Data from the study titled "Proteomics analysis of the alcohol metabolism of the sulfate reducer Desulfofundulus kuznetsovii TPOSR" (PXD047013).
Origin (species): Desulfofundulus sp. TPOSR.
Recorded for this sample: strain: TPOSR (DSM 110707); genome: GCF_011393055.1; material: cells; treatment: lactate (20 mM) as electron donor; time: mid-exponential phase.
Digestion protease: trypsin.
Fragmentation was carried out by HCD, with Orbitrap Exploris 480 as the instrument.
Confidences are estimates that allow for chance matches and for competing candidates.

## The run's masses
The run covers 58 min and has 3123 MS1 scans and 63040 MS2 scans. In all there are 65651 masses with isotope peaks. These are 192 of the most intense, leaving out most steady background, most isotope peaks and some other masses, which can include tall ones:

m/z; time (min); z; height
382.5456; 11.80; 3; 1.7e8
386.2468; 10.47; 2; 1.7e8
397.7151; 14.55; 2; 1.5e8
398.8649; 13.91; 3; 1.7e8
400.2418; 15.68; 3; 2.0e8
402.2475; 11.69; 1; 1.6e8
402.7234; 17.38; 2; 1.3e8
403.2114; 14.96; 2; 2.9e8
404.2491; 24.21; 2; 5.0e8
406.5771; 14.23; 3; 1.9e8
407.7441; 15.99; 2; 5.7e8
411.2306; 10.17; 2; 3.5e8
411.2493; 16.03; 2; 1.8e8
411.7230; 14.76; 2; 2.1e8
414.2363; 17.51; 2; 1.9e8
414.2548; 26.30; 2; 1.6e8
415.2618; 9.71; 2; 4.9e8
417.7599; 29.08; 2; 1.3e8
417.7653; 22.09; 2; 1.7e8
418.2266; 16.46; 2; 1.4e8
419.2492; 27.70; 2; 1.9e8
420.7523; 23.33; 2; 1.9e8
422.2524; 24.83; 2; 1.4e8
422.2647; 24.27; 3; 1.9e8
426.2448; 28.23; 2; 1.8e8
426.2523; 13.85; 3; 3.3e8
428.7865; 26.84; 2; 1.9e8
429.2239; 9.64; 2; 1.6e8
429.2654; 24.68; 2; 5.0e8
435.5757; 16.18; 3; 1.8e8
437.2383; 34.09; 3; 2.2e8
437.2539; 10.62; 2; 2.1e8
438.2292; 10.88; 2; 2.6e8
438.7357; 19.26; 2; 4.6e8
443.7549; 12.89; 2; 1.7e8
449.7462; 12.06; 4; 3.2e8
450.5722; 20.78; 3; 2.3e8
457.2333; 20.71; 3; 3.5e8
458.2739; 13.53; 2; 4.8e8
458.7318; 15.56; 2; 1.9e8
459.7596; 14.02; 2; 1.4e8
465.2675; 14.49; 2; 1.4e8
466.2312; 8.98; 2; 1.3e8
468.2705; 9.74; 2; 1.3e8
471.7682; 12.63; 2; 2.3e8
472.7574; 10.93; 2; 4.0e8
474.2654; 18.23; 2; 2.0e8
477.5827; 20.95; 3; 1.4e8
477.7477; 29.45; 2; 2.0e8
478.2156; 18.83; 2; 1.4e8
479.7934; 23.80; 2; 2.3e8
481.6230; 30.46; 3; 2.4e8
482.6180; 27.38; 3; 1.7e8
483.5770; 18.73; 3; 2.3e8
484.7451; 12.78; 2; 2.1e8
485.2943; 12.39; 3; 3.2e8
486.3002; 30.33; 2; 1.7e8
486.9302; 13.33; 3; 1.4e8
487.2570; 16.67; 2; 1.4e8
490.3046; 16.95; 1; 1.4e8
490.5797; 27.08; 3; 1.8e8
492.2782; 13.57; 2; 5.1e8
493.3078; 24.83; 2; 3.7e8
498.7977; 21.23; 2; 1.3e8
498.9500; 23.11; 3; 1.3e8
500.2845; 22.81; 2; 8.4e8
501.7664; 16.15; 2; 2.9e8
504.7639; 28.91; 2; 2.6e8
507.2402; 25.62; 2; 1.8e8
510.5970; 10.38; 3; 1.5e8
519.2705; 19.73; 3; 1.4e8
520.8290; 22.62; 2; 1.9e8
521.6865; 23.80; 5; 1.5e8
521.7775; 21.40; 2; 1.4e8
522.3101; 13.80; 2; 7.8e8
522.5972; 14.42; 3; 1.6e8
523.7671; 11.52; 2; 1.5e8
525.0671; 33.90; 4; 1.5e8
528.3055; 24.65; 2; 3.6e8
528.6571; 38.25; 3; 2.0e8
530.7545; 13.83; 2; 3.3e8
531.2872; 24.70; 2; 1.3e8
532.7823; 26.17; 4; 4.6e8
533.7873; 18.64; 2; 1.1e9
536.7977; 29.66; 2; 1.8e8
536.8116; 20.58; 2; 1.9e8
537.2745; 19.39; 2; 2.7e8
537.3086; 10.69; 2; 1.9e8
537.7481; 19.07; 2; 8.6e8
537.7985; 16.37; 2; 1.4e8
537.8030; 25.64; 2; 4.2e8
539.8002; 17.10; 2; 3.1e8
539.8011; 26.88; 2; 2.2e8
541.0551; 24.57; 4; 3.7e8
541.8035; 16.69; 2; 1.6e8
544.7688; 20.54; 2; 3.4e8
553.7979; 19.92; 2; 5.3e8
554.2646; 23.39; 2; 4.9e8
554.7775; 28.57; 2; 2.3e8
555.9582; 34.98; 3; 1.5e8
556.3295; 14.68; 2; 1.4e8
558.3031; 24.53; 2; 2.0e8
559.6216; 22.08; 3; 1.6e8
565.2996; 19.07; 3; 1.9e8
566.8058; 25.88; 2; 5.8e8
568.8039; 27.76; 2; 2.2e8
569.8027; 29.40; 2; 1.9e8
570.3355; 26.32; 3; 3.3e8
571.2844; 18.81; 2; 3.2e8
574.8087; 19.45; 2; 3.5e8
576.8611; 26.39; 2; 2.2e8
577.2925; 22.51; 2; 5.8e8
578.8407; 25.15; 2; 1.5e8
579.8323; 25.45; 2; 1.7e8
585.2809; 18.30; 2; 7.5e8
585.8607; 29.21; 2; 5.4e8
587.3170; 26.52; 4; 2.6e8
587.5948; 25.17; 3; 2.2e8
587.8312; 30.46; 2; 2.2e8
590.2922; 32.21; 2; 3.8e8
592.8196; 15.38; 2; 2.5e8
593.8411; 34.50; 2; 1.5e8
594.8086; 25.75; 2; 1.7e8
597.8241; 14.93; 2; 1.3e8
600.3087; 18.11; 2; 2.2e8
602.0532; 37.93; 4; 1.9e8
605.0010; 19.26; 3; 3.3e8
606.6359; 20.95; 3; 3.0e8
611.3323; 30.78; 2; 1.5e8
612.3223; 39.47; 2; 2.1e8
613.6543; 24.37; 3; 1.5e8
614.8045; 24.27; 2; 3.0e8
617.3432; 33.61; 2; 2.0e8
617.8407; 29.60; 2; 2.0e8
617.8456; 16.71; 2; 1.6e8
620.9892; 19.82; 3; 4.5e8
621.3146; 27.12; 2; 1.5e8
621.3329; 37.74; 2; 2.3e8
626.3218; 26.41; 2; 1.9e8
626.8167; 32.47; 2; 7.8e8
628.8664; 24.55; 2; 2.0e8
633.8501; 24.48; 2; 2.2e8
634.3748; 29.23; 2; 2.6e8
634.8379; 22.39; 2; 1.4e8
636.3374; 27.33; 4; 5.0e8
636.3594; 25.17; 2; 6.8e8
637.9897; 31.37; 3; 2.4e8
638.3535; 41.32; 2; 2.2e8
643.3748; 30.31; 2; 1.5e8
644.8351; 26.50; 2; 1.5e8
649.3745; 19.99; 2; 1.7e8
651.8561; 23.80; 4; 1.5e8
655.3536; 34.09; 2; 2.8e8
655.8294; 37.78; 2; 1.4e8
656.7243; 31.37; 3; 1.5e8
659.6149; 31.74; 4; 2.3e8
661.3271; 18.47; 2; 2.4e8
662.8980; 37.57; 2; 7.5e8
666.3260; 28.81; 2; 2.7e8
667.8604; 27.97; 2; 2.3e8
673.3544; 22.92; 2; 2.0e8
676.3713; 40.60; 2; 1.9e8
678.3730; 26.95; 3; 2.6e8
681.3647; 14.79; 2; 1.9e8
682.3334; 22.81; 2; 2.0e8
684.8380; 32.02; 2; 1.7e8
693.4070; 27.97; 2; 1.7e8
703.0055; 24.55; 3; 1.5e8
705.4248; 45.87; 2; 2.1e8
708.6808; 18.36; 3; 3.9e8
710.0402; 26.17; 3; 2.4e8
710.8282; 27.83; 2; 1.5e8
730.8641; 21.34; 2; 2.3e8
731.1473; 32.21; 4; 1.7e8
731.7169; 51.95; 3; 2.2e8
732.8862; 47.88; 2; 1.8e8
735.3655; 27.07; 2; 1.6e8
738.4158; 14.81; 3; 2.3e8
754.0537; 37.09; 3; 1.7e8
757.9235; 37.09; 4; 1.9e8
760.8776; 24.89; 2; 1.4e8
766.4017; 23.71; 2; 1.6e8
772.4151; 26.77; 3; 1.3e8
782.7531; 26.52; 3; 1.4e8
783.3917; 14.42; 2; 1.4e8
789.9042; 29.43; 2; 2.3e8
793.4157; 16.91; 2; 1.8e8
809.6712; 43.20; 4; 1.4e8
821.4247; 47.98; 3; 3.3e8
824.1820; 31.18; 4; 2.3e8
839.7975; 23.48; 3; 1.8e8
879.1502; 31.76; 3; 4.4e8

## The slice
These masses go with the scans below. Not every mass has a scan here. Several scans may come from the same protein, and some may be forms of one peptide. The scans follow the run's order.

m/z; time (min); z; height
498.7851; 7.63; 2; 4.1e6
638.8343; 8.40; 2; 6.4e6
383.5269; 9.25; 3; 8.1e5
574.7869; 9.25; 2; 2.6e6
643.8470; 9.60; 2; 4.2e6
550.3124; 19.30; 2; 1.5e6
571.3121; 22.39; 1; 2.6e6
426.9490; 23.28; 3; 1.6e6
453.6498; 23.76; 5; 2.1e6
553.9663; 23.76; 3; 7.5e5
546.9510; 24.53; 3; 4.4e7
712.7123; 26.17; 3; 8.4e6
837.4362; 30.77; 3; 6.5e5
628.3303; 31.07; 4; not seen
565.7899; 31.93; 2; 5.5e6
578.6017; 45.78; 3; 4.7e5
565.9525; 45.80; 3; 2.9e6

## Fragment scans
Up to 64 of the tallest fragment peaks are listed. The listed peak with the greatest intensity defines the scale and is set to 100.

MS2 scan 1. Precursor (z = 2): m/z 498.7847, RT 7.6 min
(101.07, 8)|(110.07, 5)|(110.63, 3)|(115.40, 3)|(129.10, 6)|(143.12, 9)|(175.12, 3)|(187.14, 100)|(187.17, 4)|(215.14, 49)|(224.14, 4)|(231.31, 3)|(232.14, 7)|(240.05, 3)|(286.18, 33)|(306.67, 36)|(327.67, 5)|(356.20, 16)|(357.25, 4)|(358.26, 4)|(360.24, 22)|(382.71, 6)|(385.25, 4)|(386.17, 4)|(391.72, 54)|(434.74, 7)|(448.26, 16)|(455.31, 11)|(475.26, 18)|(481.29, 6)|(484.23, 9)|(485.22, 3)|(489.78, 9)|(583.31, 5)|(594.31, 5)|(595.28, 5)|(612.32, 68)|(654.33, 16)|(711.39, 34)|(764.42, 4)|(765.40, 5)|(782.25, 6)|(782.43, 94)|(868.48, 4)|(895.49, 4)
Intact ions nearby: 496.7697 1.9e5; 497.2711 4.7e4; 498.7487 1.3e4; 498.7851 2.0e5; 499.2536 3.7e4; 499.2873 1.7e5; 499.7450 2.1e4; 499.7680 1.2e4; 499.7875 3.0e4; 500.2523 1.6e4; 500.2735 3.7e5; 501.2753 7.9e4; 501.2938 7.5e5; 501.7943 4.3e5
Assigned peaks:
H immonium 110.07
y(1)-H2O 129.10
a(2) 187.14
b(2) 215.14
b(3) 286.18
y(5)++ 306.67
y(6)++ 356.20
a(4) 357.25
y(3) 360.24
y(7)-H2O++ 382.71
b(4) 385.25
y(7)++ 391.72
y(8)++ 448.26
y(4) 475.26
parent-H2O++ 489.78
y(5)-H2O 594.31
y(5) 612.32
y(6) 711.39
y(7)-H2O 764.42
y(7)-NH3 765.40
y(7) 782.43
Leading candidate: TLAVHDGRK
Conf.: weak
Runners-up: TIAVHDGRK, weak
From: Small ribosomal subunit protein uS19 (rpsS, A0A1M6G877, Desulfofundulus thermosubterraneus)

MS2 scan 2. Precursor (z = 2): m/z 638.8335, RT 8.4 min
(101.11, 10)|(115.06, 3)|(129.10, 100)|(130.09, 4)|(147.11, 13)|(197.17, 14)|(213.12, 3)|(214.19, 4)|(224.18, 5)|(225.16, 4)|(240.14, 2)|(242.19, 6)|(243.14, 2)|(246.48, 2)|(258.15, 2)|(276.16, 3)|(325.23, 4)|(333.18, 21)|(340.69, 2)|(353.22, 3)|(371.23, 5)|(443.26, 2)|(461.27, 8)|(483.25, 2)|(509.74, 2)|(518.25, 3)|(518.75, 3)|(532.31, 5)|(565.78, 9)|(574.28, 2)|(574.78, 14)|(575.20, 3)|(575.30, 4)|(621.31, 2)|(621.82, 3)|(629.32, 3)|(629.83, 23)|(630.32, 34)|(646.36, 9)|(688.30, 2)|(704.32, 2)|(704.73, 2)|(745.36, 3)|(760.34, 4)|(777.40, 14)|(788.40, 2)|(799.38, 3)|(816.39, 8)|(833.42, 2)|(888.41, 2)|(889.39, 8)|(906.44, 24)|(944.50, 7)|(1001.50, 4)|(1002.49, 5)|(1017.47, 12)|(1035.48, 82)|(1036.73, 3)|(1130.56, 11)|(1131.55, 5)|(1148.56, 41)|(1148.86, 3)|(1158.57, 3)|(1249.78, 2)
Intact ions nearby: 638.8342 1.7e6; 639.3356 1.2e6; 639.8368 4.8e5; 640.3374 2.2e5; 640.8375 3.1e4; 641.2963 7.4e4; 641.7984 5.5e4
Assigned peaks:
a(1) 101.11
y(1)-H2O 129.10
y(1)-NH3 130.09
y(1) 147.11
a(2) 214.19
b(2)-H2O 224.18
b(2)-NH3 225.16
b(2) 242.19
internal-IE 243.14
y(2)-H2O 258.15
y(2) 276.16
y(3) 333.18
b(3)-H2O 353.22
b(3) 371.23
y(4)-H2O 443.26
y(4) 461.27
b(4)-NH3 483.25
y(9)-NH3++ 509.74
y(9)++ 518.25
y(9)++ M+1 518.75
y(5) 532.31
b(10)++ 565.78
y(10)++ 574.78
y(6)-NH3 629.32
parent-H2O++ 629.83
parent-NH3++ 630.32
y(6) 646.36
b(6) 745.36
y(7) 777.40
a(7) 788.40
b(7)-NH3 799.38
b(7) 816.39
y(8)-H2O 888.41
y(8) 906.44
b(8) 944.50
b(9) 1001.50
y(9)-H2O 1017.47
y(9) 1035.48
b(10) 1130.56
y(10)-NH3 1131.55
y(10) 1148.56
Leading candidate: KIEEMNAKGEK
Conf.: very strong
From: Small ribosomal subunit protein uS19 (rpsS, A0A1M6G877, Desulfofundulus thermosubterraneus)

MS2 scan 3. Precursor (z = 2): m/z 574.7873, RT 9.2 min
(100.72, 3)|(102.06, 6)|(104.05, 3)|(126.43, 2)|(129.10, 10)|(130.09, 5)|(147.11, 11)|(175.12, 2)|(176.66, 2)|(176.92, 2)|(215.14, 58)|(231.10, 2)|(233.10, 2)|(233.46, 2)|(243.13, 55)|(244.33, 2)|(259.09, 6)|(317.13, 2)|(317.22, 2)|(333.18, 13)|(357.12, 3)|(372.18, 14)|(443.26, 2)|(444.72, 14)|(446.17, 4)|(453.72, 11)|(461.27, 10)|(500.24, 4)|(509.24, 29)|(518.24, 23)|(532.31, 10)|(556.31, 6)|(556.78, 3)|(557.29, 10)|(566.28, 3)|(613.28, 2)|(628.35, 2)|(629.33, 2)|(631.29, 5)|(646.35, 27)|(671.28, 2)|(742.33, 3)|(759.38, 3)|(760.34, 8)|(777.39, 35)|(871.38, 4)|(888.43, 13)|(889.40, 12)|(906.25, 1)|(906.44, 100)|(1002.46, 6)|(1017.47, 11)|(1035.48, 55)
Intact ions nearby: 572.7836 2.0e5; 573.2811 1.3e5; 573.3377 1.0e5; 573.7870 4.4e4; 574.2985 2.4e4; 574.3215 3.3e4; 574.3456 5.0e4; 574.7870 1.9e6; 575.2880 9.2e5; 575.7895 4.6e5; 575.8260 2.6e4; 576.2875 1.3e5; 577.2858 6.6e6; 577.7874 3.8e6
Relative to scan 2, this peptide measures about 128.09 Da lighter. The peaks in common include that scan's y(3), y(4), y(5), y(6), y(7), y(8), y(9) and y(9)++. Moved by the same mass: that scan's b(3) to 243.13 (b(2) here), b(10) to 1002.46 (b(9) here).
Assigned peaks:
E immonium 102.06
M immonium 104.05
y(1)-H2O 129.10
y(1)-NH3 130.09
y(1) 147.11
a(2) 215.14
internal-EE-CO 231.10
b(2) 243.13
internal-EE 259.09
internal-MNA 317.13
y(3) 333.18
b(3) 372.18
y(4)-H2O 443.26
y(8)-H2O++ 444.72
internal-EMNA 446.17
y(8)++ 453.72
y(4) 461.27
y(9)-H2O++ 509.24
y(9)++ 518.24
y(5) 532.31
parent-NH3++ 566.28
y(6)-H2O 628.35
y(6)-NH3 629.33
y(6) 646.35
y(7) 777.39
y(8)-H2O 888.43
y(8)-NH3 889.40
y(8) 906.44
b(9) 1002.46
y(9)-H2O 1017.47
y(9) 1035.48
Leading candidate: IEEMNAKGEK
Conf.: very strong
From: Small ribosomal subunit protein uS19 (rpsS, A0A1M6G877, Desulfofundulus thermosubterraneus)

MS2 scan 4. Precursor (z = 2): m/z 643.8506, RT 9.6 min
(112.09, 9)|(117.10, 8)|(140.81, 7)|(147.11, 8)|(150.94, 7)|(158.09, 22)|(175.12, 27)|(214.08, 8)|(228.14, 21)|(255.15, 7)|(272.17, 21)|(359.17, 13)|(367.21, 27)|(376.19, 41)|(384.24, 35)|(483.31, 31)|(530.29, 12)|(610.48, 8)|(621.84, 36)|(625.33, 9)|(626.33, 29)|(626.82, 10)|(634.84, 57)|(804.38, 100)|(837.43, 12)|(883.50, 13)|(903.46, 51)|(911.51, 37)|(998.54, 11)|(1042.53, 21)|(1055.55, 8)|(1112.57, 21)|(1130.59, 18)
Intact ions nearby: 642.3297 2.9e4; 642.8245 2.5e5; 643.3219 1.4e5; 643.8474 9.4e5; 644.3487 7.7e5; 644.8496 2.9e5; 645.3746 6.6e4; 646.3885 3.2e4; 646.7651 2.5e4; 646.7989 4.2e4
Assigned peaks:
R-NH3 immonium 112.09
y(1)-NH3 158.09
y(1) 175.12
b(2) 228.14
y(4)-NH3 359.17
b(3)-NH3 367.21
y(4) 376.19
b(3) 384.24
b(4) 483.31
y(10)++ 530.29
parent-H2O++ 634.84
y(8) 804.38
a(8) 883.50
y(9) 903.46
b(8) 911.51
b(9) 998.54
y(10)-NH3 1042.53
b(10) 1055.55
b(11) 1112.57
Leading candidate: VQRVPTTESGGR
Conf.: very strong
From: Peptide chain release factor 1 (prfA, A0A1M6HLM1, Desulfofundulus thermosubterraneus)

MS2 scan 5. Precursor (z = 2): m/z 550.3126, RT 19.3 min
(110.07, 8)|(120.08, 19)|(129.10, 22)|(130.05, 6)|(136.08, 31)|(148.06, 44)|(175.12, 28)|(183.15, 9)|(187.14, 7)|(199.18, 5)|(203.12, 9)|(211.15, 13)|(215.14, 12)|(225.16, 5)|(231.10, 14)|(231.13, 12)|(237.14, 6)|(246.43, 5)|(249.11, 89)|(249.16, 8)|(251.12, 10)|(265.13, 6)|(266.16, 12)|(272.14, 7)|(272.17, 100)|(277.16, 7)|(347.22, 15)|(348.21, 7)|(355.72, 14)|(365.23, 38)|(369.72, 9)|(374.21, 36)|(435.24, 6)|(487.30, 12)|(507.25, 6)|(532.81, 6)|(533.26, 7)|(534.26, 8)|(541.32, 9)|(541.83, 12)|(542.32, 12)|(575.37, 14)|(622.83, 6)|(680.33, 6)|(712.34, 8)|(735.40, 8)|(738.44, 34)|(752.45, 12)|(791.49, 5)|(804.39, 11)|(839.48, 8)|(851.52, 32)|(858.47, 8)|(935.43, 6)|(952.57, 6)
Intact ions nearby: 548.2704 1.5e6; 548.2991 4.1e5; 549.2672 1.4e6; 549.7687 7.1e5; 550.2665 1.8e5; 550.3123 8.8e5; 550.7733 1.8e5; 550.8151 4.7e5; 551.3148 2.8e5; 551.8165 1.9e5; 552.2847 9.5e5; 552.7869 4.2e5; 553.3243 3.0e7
Assigned peaks:
H immonium 110.07
y(1)-H2O 130.05
Y immonium 136.08
y(1) 148.06
internal-PI-CO 183.15
internal-IT-CO 187.14
internal-PI 211.15
internal-IT 215.14
y(2)-H2O 231.10
internal-HV 237.14
y(2) 249.11
internal-IY-CO 249.16
b(2) 266.16
internal-IY 277.16
b(3)-H2O 347.22
b(3)-NH3 348.21
b(3) 365.23
b(6)++ 369.72
internal-PIY 374.21
internal-PIYI 487.30
y(4)-H2O 507.25
b(5) 575.37
y(6) 735.40
b(6) 738.44
b(7) 851.52
b(8) 952.57
Leading candidate: KHVPIYITE
Conf.: very strong
From: Small ribosomal subunit protein uS19 (rpsS, A0A1M6G877, Desulfofundulus thermosubterraneus)

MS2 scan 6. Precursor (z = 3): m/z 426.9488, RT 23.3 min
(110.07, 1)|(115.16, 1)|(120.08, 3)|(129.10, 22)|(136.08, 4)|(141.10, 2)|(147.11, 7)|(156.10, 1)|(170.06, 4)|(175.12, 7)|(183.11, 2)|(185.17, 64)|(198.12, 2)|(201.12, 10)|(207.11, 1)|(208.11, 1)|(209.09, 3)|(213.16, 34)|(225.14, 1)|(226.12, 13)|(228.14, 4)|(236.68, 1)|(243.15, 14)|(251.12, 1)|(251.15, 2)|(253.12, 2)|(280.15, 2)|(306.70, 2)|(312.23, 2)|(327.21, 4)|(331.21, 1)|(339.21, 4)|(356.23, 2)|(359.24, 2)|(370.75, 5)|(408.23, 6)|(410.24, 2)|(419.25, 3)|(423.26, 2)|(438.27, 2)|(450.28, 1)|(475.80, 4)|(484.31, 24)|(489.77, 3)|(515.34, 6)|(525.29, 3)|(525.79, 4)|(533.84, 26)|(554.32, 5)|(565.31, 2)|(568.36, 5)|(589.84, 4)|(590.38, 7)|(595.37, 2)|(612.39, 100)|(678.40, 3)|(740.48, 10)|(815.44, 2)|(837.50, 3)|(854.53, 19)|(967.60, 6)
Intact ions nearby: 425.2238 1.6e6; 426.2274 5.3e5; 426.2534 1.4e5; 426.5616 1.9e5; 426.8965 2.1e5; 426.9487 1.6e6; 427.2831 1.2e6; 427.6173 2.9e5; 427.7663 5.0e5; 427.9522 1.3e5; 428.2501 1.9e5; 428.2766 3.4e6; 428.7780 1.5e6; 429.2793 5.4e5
Assigned peaks:
y(1) 175.12
a(2) 185.17
b(2) 213.16
internal-LN 228.14
internal-NK 243.15
y(6)++ 306.70
b(3) 312.23
internal-VLN 327.21
y(10)+++ 356.23
y(3) 359.24
y(7)++ 370.75
y(8)-NH3++ 419.25
internal-PGVLA 438.27
y(9)-NH3++ 475.80
y(9)++ 484.31
y(10)++ 533.84
y(11)++ 590.38
y(6) 612.39
y(7) 740.48
y(8)-NH3 837.50
y(8) 854.53
y(9) 967.60
Leading candidate: VLVLNKPGVLAR
Conf.: very strong
From: Acetolactate synthase small subunit (SAMN02745219_02641, A0A1M6JL77, Desulfofundulus thermosubterraneus)

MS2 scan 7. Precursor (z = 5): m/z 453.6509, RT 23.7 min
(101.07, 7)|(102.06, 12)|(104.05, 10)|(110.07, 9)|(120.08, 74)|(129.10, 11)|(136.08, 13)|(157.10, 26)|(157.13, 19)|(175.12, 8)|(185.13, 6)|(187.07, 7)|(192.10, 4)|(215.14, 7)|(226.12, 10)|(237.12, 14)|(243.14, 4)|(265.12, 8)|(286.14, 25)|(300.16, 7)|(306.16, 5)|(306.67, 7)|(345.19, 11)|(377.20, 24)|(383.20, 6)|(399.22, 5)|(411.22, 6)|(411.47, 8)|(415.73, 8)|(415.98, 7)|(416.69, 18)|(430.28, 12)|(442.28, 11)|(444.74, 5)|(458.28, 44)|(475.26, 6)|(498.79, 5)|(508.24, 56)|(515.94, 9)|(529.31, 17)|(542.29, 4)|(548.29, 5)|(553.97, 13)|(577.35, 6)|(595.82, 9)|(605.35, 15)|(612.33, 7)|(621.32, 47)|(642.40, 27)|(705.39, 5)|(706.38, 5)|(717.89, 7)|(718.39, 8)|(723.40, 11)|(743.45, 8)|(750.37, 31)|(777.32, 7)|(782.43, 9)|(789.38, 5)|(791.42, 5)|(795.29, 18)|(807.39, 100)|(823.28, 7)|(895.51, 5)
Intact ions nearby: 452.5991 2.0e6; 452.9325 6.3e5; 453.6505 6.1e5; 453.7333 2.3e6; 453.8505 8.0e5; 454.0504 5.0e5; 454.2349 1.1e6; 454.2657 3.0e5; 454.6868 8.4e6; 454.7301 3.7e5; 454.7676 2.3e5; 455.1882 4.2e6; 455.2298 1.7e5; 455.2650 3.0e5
Assigned peaks:
Q immonium 101.07
M immonium 104.05
H immonium 110.07
F immonium 120.08
y(1)-H2O 129.10
y(5)++ 306.67
b(3) 345.19
b(7)++ 415.73
a(4) 430.28
b(4) 458.28
y(4) 475.26
y(9)++ 498.79
y(15)+++ 553.97
a(5) 577.35
y(11)++ 595.82
b(5) 605.35
y(5) 612.33
y(13)++ 717.89
y(13)++ M+1 718.39
y(7) 782.43
y(8) 895.51
Leading candidate: RSTIFPQMIGHTLAVHDGRK
Conf.: weak
Runners-up: RSTIFPQMIGHTIAVHDGRK, weak
From: Small ribosomal subunit protein uS19 (rpsS, A0A1M6G877, Desulfofundulus thermosubterraneus)
Probably co-isolated: VGELMAMR (2+), giving b(2) 157.10, y(1) 175.12, b(3) 286.14, y(2) 306.16, y(3) 377.20, b(4) 399.22, y(4) 508.24, y(5) 621.32, y(6) 750.37, y(7) 807.39

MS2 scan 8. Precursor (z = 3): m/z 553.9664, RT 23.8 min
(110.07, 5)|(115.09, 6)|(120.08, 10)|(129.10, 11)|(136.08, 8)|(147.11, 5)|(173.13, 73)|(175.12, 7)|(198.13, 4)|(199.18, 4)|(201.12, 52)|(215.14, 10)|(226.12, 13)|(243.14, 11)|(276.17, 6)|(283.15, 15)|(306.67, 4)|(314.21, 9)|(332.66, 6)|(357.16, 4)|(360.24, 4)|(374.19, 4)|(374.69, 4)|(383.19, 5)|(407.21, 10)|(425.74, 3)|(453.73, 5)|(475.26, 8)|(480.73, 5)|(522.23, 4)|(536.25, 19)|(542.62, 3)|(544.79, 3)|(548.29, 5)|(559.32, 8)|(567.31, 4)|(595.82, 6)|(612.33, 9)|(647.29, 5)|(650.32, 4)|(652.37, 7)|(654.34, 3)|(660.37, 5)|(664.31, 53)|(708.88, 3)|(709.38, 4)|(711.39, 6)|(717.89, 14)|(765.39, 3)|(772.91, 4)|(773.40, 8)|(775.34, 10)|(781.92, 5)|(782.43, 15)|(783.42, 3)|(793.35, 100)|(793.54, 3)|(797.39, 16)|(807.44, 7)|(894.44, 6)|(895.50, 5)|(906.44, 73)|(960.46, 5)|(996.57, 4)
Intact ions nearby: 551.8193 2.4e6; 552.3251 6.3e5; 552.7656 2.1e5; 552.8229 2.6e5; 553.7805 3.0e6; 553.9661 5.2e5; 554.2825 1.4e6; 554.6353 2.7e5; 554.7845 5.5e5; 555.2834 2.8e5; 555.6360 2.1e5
Assigned peaks:
H immonium 110.07
y(1)-H2O 129.10
y(1) 147.11
a(2) 198.13
b(2) 226.12
y(5)++ 306.67
b(6)++ 332.66
b(3) 357.16
y(3) 360.24
b(7)-H2O++ 374.19
b(7)++ 383.19
b(9)++ 475.26
parent-NH3+++ 548.29
y(10)++ 567.31
y(11)++ 595.82
y(5) 612.33
y(12)++ 652.37
y(13)-H2O++ 708.88
y(13)-NH3++ 709.38
y(6) 711.39
y(13)++ 717.89
y(14)-H2O++ 772.91
y(14)-NH3++ 773.40
y(14)++ 781.92
y(7) 782.43
y(9) 996.57
Leading candidate: PQMIGHTLAVHDGRK
Conf.: weak
Runners-up: PQMIGHTIAVHDGRK, weak
From: Small ribosomal subunit protein uS19 (rpsS, A0A1M6G877, Desulfofundulus thermosubterraneus)

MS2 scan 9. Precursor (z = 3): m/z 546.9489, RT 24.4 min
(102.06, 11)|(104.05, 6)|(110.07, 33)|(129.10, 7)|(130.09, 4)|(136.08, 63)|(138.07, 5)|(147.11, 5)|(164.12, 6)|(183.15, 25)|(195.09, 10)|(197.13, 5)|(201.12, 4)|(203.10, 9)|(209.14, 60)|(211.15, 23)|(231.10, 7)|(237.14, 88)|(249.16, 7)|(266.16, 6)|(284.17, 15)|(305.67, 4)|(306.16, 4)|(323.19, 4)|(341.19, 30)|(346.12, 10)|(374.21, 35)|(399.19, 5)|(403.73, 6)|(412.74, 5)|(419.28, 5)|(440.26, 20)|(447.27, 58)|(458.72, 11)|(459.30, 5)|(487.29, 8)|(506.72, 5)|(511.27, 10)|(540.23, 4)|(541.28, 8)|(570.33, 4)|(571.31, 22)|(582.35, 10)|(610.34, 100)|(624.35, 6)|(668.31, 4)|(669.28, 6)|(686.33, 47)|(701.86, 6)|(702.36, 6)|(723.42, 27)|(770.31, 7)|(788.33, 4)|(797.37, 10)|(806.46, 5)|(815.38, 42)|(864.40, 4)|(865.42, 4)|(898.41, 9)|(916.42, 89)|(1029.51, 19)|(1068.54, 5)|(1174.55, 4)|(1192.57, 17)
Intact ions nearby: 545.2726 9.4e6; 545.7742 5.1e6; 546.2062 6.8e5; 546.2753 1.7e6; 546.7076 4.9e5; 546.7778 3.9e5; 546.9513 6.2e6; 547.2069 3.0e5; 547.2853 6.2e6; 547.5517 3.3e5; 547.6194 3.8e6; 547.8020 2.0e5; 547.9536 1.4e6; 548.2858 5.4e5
Assigned peaks:
E immonium 102.06
M immonium 104.05
H immonium 110.07
y(1)-H2O 129.10
y(1)-NH3 130.09
Y immonium 136.08
y(1) 147.11
internal-PI-CO 183.15
internal-GH 195.09
internal-VP 197.13
internal-TE-CO 203.10
a(2) 209.14
internal-PI 211.15
internal-TE 231.10
b(2) 237.14
y(2)-H2O 266.16
y(2) 284.17
b(5)++ 305.67
y(3)-H2O 323.19
y(3) 341.19
internal-TED 346.12
internal-PIY 374.21
y(7)-H2O++ 399.19
b(7)-H2O++ 403.73
b(7)++ 412.74
a(4) 419.28
y(4) 440.26
b(4) 447.27
y(8)++ 458.72
internal-PIYI 487.29
y(5) 571.31
a(5) 582.35
b(5) 610.34
y(6) 686.33
y(12)++ 701.86
y(12)++ M+1 702.36
b(6) 723.42
y(7)-H2O 797.37
b(7)-H2O 806.46
y(7) 815.38
y(8)-H2O 898.41
y(8) 916.42
y(9) 1029.51
b(9) 1068.54
y(10) 1192.57
Leading candidate: HVPIYITEDMVGHK
Conf.: very strong
From: Small ribosomal subunit protein uS19 (rpsS, A0A1M6G877, Desulfofundulus thermosubterraneus)

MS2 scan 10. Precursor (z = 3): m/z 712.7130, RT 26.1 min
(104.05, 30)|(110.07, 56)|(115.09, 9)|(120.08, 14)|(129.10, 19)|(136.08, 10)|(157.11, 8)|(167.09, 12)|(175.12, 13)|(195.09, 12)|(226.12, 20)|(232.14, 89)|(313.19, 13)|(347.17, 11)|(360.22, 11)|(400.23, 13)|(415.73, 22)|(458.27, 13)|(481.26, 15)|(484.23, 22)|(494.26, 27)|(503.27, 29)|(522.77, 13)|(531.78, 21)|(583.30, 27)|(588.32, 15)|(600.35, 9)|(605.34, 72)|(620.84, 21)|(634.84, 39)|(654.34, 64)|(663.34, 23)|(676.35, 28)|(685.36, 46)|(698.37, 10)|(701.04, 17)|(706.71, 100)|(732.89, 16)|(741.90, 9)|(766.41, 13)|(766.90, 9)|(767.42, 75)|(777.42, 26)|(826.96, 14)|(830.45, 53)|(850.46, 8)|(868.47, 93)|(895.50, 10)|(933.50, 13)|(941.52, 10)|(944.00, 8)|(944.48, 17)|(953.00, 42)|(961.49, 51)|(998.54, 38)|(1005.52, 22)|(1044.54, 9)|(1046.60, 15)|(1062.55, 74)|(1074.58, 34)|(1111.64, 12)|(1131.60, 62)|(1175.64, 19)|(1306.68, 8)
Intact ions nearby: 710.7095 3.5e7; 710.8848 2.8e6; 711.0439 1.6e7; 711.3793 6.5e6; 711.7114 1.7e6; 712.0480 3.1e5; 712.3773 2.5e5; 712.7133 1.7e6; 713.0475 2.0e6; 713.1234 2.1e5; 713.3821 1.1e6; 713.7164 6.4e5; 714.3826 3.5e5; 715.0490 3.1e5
Assigned peaks:
M immonium 104.05
H immonium 110.07
F immonium 120.08
y(1)-H2O 157.11
internal-GH-CO 167.09
y(1) 175.12
internal-GH 195.09
internal-PQ 226.12
y(2) 232.14
y(3) 347.17
b(7)++ 415.73
b(4) 458.27
b(8)++ 481.26
y(4) 484.23
y(9)-H2O++ 494.26
y(9)++ 503.27
y(10)-H2O++ 522.77
y(10)++ 531.78
y(5) 583.30
y(11)++ 588.32
b(5) 605.34
b(11)++ 634.84
y(6) 654.34
b(12)-H2O++ 676.35
b(12)++ 685.36
parent-H2O+++ 706.71
b(13)-H2O++ 732.89
b(13)++ 741.90
y(7) 767.42
b(14)++ 777.42
b(15)++ 826.96
b(7) 830.45
y(8)-H2O 850.46
y(8) 868.47
a(8) 933.50
b(17)-H2O++ 944.00
b(17)++ 953.00
b(8) 961.49
y(9) 1005.52
y(10)-H2O 1044.54
y(10) 1062.55
b(9) 1074.58
b(10) 1131.60
y(11) 1175.64
y(12) 1306.68
Leading candidate: RSTIFPQMIGHTLAVHDGR
Conf.: weak
Runners-up: RSTIFPQMIGHTIAVHDGR, weak
From: Small ribosomal subunit protein uS19 (rpsS, A0A1M6G877, Desulfofundulus thermosubterraneus)

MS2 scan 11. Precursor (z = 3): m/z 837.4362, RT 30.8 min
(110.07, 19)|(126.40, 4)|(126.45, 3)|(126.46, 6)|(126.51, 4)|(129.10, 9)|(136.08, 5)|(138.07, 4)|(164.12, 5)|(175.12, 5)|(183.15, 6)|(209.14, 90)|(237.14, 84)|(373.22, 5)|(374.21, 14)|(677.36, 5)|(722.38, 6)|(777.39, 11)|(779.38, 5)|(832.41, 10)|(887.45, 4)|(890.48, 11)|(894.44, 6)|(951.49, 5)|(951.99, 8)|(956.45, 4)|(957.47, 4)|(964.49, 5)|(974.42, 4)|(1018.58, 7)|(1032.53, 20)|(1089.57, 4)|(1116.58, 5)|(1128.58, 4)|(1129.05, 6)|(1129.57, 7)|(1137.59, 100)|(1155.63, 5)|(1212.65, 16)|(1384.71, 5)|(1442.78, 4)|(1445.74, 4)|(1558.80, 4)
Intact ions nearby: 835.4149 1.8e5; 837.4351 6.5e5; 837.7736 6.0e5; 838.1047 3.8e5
Against scan 9, the neutral mass is about 871.46 Da heavier. Shared peaks include scan 9's b(2). Moved by the same mass, divided by the ion's charge: that scan's y(1) to 1018.58 (y(9) here), y(2) to 1155.63 (y(10) here), y(3) to 1212.65 (y(11) here), y(5) to 1442.78 (y(13) here), y(8)++ to 894.44 (y(16)++ here).
Assigned peaks:
H immonium 110.07
Y immonium 136.08
y(1) 175.12
a(2) 209.14
b(2) 237.14
y(3) 373.22
internal-PIY 374.21
y(7) 777.39
y(14)++ 779.38
b(16)-NH3++ 887.45
y(8) 890.48
y(16)++ 894.44
b(17)-H2O++ 951.49
b(17)-NH3++ 951.99
y(9) 1018.58
y(18)++ 1032.53
y(20)-H2O++ 1128.58
y(20)-NH3++ 1129.05
y(20)++ 1137.59
y(10) 1155.63
y(11) 1212.65
y(13) 1442.78
Leading candidate: HVPIYITEDMVGHKLGEFAPTR
Conf.: very strong
From: Small ribosomal subunit protein uS19 (rpsS, A0A1M6G877, Desulfofundulus thermosubterraneus)

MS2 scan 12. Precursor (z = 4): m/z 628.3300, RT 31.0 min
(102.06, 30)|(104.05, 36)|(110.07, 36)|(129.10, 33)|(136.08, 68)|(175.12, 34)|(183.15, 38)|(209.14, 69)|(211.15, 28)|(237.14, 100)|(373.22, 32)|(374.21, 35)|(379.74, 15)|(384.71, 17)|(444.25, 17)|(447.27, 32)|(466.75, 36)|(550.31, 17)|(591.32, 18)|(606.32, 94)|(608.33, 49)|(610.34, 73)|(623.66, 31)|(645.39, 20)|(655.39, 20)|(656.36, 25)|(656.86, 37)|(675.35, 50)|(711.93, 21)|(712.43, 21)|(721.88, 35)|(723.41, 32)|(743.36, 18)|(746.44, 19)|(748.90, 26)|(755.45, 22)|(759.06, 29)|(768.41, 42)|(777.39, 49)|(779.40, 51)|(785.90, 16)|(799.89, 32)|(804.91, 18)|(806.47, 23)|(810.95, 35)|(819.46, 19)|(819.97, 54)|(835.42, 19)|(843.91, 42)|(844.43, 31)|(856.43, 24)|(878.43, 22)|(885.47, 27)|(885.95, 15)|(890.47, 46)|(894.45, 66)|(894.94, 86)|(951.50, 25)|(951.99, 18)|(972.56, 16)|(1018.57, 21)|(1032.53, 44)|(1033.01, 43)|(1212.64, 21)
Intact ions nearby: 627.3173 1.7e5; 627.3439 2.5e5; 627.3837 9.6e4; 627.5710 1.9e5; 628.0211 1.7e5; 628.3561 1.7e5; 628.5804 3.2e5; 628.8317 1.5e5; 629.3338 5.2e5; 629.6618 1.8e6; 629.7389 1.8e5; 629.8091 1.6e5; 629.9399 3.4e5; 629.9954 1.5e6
Same neutral mass as scan 11, in a different charge state and at about the same time. The peaks in common include that scan's y(1), y(3), y(7), y(8), y(9), y(11), y(16)++ and y(18)++.
Assigned peaks:
E immonium 102.06
M immonium 104.05
H immonium 110.07
Y immonium 136.08
y(1) 175.12
internal-PI-CO 183.15
a(2) 209.14
internal-PI 211.15
b(2) 237.14
y(3) 373.22
internal-PIY 374.21
y(4) 444.25
b(4) 447.27
y(5) 591.32
b(5) 610.34
y(12)++ 656.36
y(12)++ M+1 656.86
y(13)++ 721.88
b(6) 723.41
y(7) 777.39
y(14)++ 779.40
b(7)-H2O 806.47
y(15)-NH3++ 835.42
y(15)++ 843.91
y(8) 890.47
y(16)++ 894.45
y(16)++ M+1 894.94
b(17)-H2O++ 951.50
b(17)-NH3++ 951.99
y(9) 1018.57
y(18)++ 1032.53
y(11) 1212.64
Leading candidate: HVPIYITEDMVGHKLGEFAPTR
Conf.: very strong
From: Small ribosomal subunit protein uS19 (rpsS, A0A1M6G877, Desulfofundulus thermosubterraneus)

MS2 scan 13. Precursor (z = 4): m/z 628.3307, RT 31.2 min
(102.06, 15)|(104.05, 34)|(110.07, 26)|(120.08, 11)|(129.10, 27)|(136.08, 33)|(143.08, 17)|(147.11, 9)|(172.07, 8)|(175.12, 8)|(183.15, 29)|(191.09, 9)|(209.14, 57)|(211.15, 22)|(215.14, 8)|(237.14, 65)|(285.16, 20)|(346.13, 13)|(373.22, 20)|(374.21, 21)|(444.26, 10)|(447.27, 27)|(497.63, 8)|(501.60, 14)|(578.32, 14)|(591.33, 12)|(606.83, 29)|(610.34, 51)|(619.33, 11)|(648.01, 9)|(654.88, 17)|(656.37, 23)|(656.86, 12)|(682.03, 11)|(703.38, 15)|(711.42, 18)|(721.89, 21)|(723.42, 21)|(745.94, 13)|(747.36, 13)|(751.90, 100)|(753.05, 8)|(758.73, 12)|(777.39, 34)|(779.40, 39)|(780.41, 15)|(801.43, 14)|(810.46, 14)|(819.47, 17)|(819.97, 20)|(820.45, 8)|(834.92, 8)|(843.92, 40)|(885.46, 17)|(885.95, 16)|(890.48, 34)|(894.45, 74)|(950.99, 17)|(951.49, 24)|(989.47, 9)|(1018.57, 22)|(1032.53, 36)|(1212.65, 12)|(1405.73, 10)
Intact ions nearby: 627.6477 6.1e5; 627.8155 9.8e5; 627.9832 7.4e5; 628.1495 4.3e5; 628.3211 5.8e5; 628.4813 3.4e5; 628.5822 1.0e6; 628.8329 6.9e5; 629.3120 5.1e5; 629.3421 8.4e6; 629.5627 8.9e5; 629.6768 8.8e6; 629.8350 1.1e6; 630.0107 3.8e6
The same precursor as scan 12 and at about the same time. The peaks in common include scan 12's y(9), y(11), y(12)++, y(13)++, y(14)++, y(15)++, y(16)++ and y(18)++.
Assigned peaks:
E immonium 102.06
M immonium 104.05
H immonium 110.07
F immonium 120.08
Y immonium 136.08
y(1) 175.12
internal-PI-CO 183.15
a(2) 209.14
internal-PI 211.15
internal-IT 215.14
b(2) 237.14
internal-TED 346.13
y(3) 373.22
internal-PIY 374.21
y(4) 444.26
b(4) 447.27
y(10)++ 578.32
y(5) 591.33
y(11)++ 606.83
b(5) 610.34
y(12)++ 656.37
y(13)++ 721.89
b(6) 723.42
y(20)+++ 758.73
y(7) 777.39
y(14)++ 779.40
y(15)-H2O++ 834.92
y(15)++ 843.92
y(8) 890.48
y(16)++ 894.45
y(17)++ 950.99
b(17)-H2O++ 951.49
y(9) 1018.57
y(18)++ 1032.53
y(11) 1212.65
Leading candidate: HVPIYITEDMVGHKLGEFAPTR
Conf.: very strong
From: Small ribosomal subunit protein uS19 (rpsS, A0A1M6G877, Desulfofundulus thermosubterraneus)

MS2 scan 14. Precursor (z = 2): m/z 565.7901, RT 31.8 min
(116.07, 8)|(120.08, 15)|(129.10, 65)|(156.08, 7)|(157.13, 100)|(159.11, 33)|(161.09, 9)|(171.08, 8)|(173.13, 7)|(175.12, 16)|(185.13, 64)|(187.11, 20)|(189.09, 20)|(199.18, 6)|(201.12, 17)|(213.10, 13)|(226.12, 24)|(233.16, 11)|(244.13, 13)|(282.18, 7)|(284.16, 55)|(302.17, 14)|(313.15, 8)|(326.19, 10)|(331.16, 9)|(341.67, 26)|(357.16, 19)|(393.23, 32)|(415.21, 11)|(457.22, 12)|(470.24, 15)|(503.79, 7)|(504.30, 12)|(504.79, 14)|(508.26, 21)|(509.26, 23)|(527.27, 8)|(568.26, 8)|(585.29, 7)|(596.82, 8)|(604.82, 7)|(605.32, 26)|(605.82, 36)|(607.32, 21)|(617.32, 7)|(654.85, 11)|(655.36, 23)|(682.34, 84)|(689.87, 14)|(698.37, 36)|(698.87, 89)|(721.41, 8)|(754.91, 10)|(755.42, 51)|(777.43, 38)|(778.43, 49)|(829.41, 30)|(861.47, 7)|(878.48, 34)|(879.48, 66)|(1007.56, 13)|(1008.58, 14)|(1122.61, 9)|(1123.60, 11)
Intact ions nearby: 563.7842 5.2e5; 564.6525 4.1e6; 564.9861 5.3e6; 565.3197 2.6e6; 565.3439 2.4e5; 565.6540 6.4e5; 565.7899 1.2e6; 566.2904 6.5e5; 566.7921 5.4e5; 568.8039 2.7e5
Assigned peaks:
F immonium 120.08
y(1) 156.08
a(2) 161.09
b(2)-H2O 171.08
b(2) 189.09
y(2) 213.10
b(3)-H2O 284.16
b(3) 302.17
y(3) 326.19
y(6)++ 341.67
internal-PQM 357.16
y(7)++ 415.21
y(4) 457.22
internal-PQMIG 527.27
y(5)-NH3 568.26
y(5) 585.29
y(6) 682.34
y(7) 829.41
Leading candidate: STIFPQMIGH
Conf.: very strong
From: Small ribosomal subunit protein uS19 (rpsS, A0A1M6G877, Desulfofundulus thermosubterraneus)

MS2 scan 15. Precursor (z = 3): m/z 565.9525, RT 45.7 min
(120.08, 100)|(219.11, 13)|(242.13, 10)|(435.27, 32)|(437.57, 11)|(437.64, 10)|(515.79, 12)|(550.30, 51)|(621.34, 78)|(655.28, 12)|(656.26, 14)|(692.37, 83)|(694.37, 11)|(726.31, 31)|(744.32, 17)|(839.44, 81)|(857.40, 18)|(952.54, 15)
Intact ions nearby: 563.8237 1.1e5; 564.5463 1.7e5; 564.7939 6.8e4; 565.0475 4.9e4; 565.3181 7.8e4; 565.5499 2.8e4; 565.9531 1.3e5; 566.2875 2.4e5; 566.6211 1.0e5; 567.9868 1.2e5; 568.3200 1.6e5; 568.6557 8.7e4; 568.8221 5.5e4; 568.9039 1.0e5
Assigned peaks:
F immonium 120.08
internal-FA 219.11
y(3) 435.27
y(4) 550.30
y(5) 621.34
b(8)-H2O 655.28
y(6) 692.37
b(9)-H2O 726.31
b(9) 744.32
y(7) 839.44
b(10) 857.40
y(8) 952.54
Leading candidate: AGTGGEEAALFAADLFR
Conf.: strong
From: Peptide chain release factor 1 (prfA, A0A1M6HLM1, Desulfofundulus thermosubterraneus)

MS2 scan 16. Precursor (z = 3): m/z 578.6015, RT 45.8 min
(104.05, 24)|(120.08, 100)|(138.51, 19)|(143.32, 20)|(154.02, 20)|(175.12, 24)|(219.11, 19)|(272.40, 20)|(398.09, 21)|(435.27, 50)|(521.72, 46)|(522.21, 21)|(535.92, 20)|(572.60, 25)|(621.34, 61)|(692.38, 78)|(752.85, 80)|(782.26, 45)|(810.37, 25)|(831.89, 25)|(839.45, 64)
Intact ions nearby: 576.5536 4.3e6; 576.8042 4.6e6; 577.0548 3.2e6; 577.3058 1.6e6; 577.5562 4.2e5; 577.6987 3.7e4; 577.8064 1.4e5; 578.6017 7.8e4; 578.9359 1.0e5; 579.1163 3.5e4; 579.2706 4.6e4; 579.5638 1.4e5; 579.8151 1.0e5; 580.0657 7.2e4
Compared with scan 15, this peptide measures about 37.95 Da heavier. Shared peaks include that scan's y(3), y(5), y(6) and y(7). Shifted by that mass: scan 15's b(9) to 782.26.
Assigned peaks:
F immonium 120.08
y(1) 175.12
y(3) 435.27
y(15)+++ 535.92
parent-H2O+++ 572.60
y(5) 621.34
y(6) 692.38
y(14)++ 752.85
b(9) 782.26
y(16)++ 831.89
y(7) 839.45
Leading candidate: AGTGGEEAALFAADLFR with a calcium ion in place of two protons (+37.947 Da); the site is not settled
Conf.: strong
From: Peptide chain release factor 1 (prfA, A0A1M6HLM1, Desulfofundulus thermosubterraneus)

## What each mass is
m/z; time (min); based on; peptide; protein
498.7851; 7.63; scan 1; TLAVHDGRK (I or L uncertain); rpsS
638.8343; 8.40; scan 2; KIEEMNAKGEK; rpsS
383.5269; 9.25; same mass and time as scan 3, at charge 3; IEEMNAKGEK; rpsS
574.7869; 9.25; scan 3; IEEMNAKGEK; rpsS
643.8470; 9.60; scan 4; VQRVPTTESGGR; prfA
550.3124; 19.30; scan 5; KHVPIYITE; rpsS
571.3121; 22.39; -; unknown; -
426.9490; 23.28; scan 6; VLVLNKPGVLAR; Acetolactate synthase small subunit (A0A1M6JL77)
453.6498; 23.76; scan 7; RSTIFPQMIGHTLAVHDGRK (I or L uncertain); rpsS
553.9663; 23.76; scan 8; PQMIGHTLAVHDGRK (I or L uncertain); rpsS
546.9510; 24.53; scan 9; HVPIYITEDMVGHK; rpsS
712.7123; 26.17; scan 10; RSTIFPQMIGHTLAVHDGR (I or L uncertain); rpsS
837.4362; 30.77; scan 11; HVPIYITEDMVGHKLGEFAPTR; rpsS
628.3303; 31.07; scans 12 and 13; HVPIYITEDMVGHKLGEFAPTR; rpsS
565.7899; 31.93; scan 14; STIFPQMIGH; rpsS
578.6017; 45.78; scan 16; AGTGGEEAALFAADLFR plus a calcium ion in place of two protons (+37.947 Da), site not determined; prfA
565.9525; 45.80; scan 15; AGTGGEEAALFAADLFR; prfA

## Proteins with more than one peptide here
- Scans 1, 2, 3, 5, 7, 8, 9, 10, 11, 12, 13 and 14: 10 peptides of Small ribosomal subunit protein uS19 (rpsS, A0A1M6G877, Desulfofundulus thermosubterraneus). These scans cover residues 18-28 and 37-78 of its 94 residues.
- Scans 4, 15 and 16: 2 peptides of Peptide chain release factor 1 (prfA, A0A1M6HLM1, Desulfofundulus thermosubterraneus). These scans cover residues 116-132 and 183-194 of its 357 residues.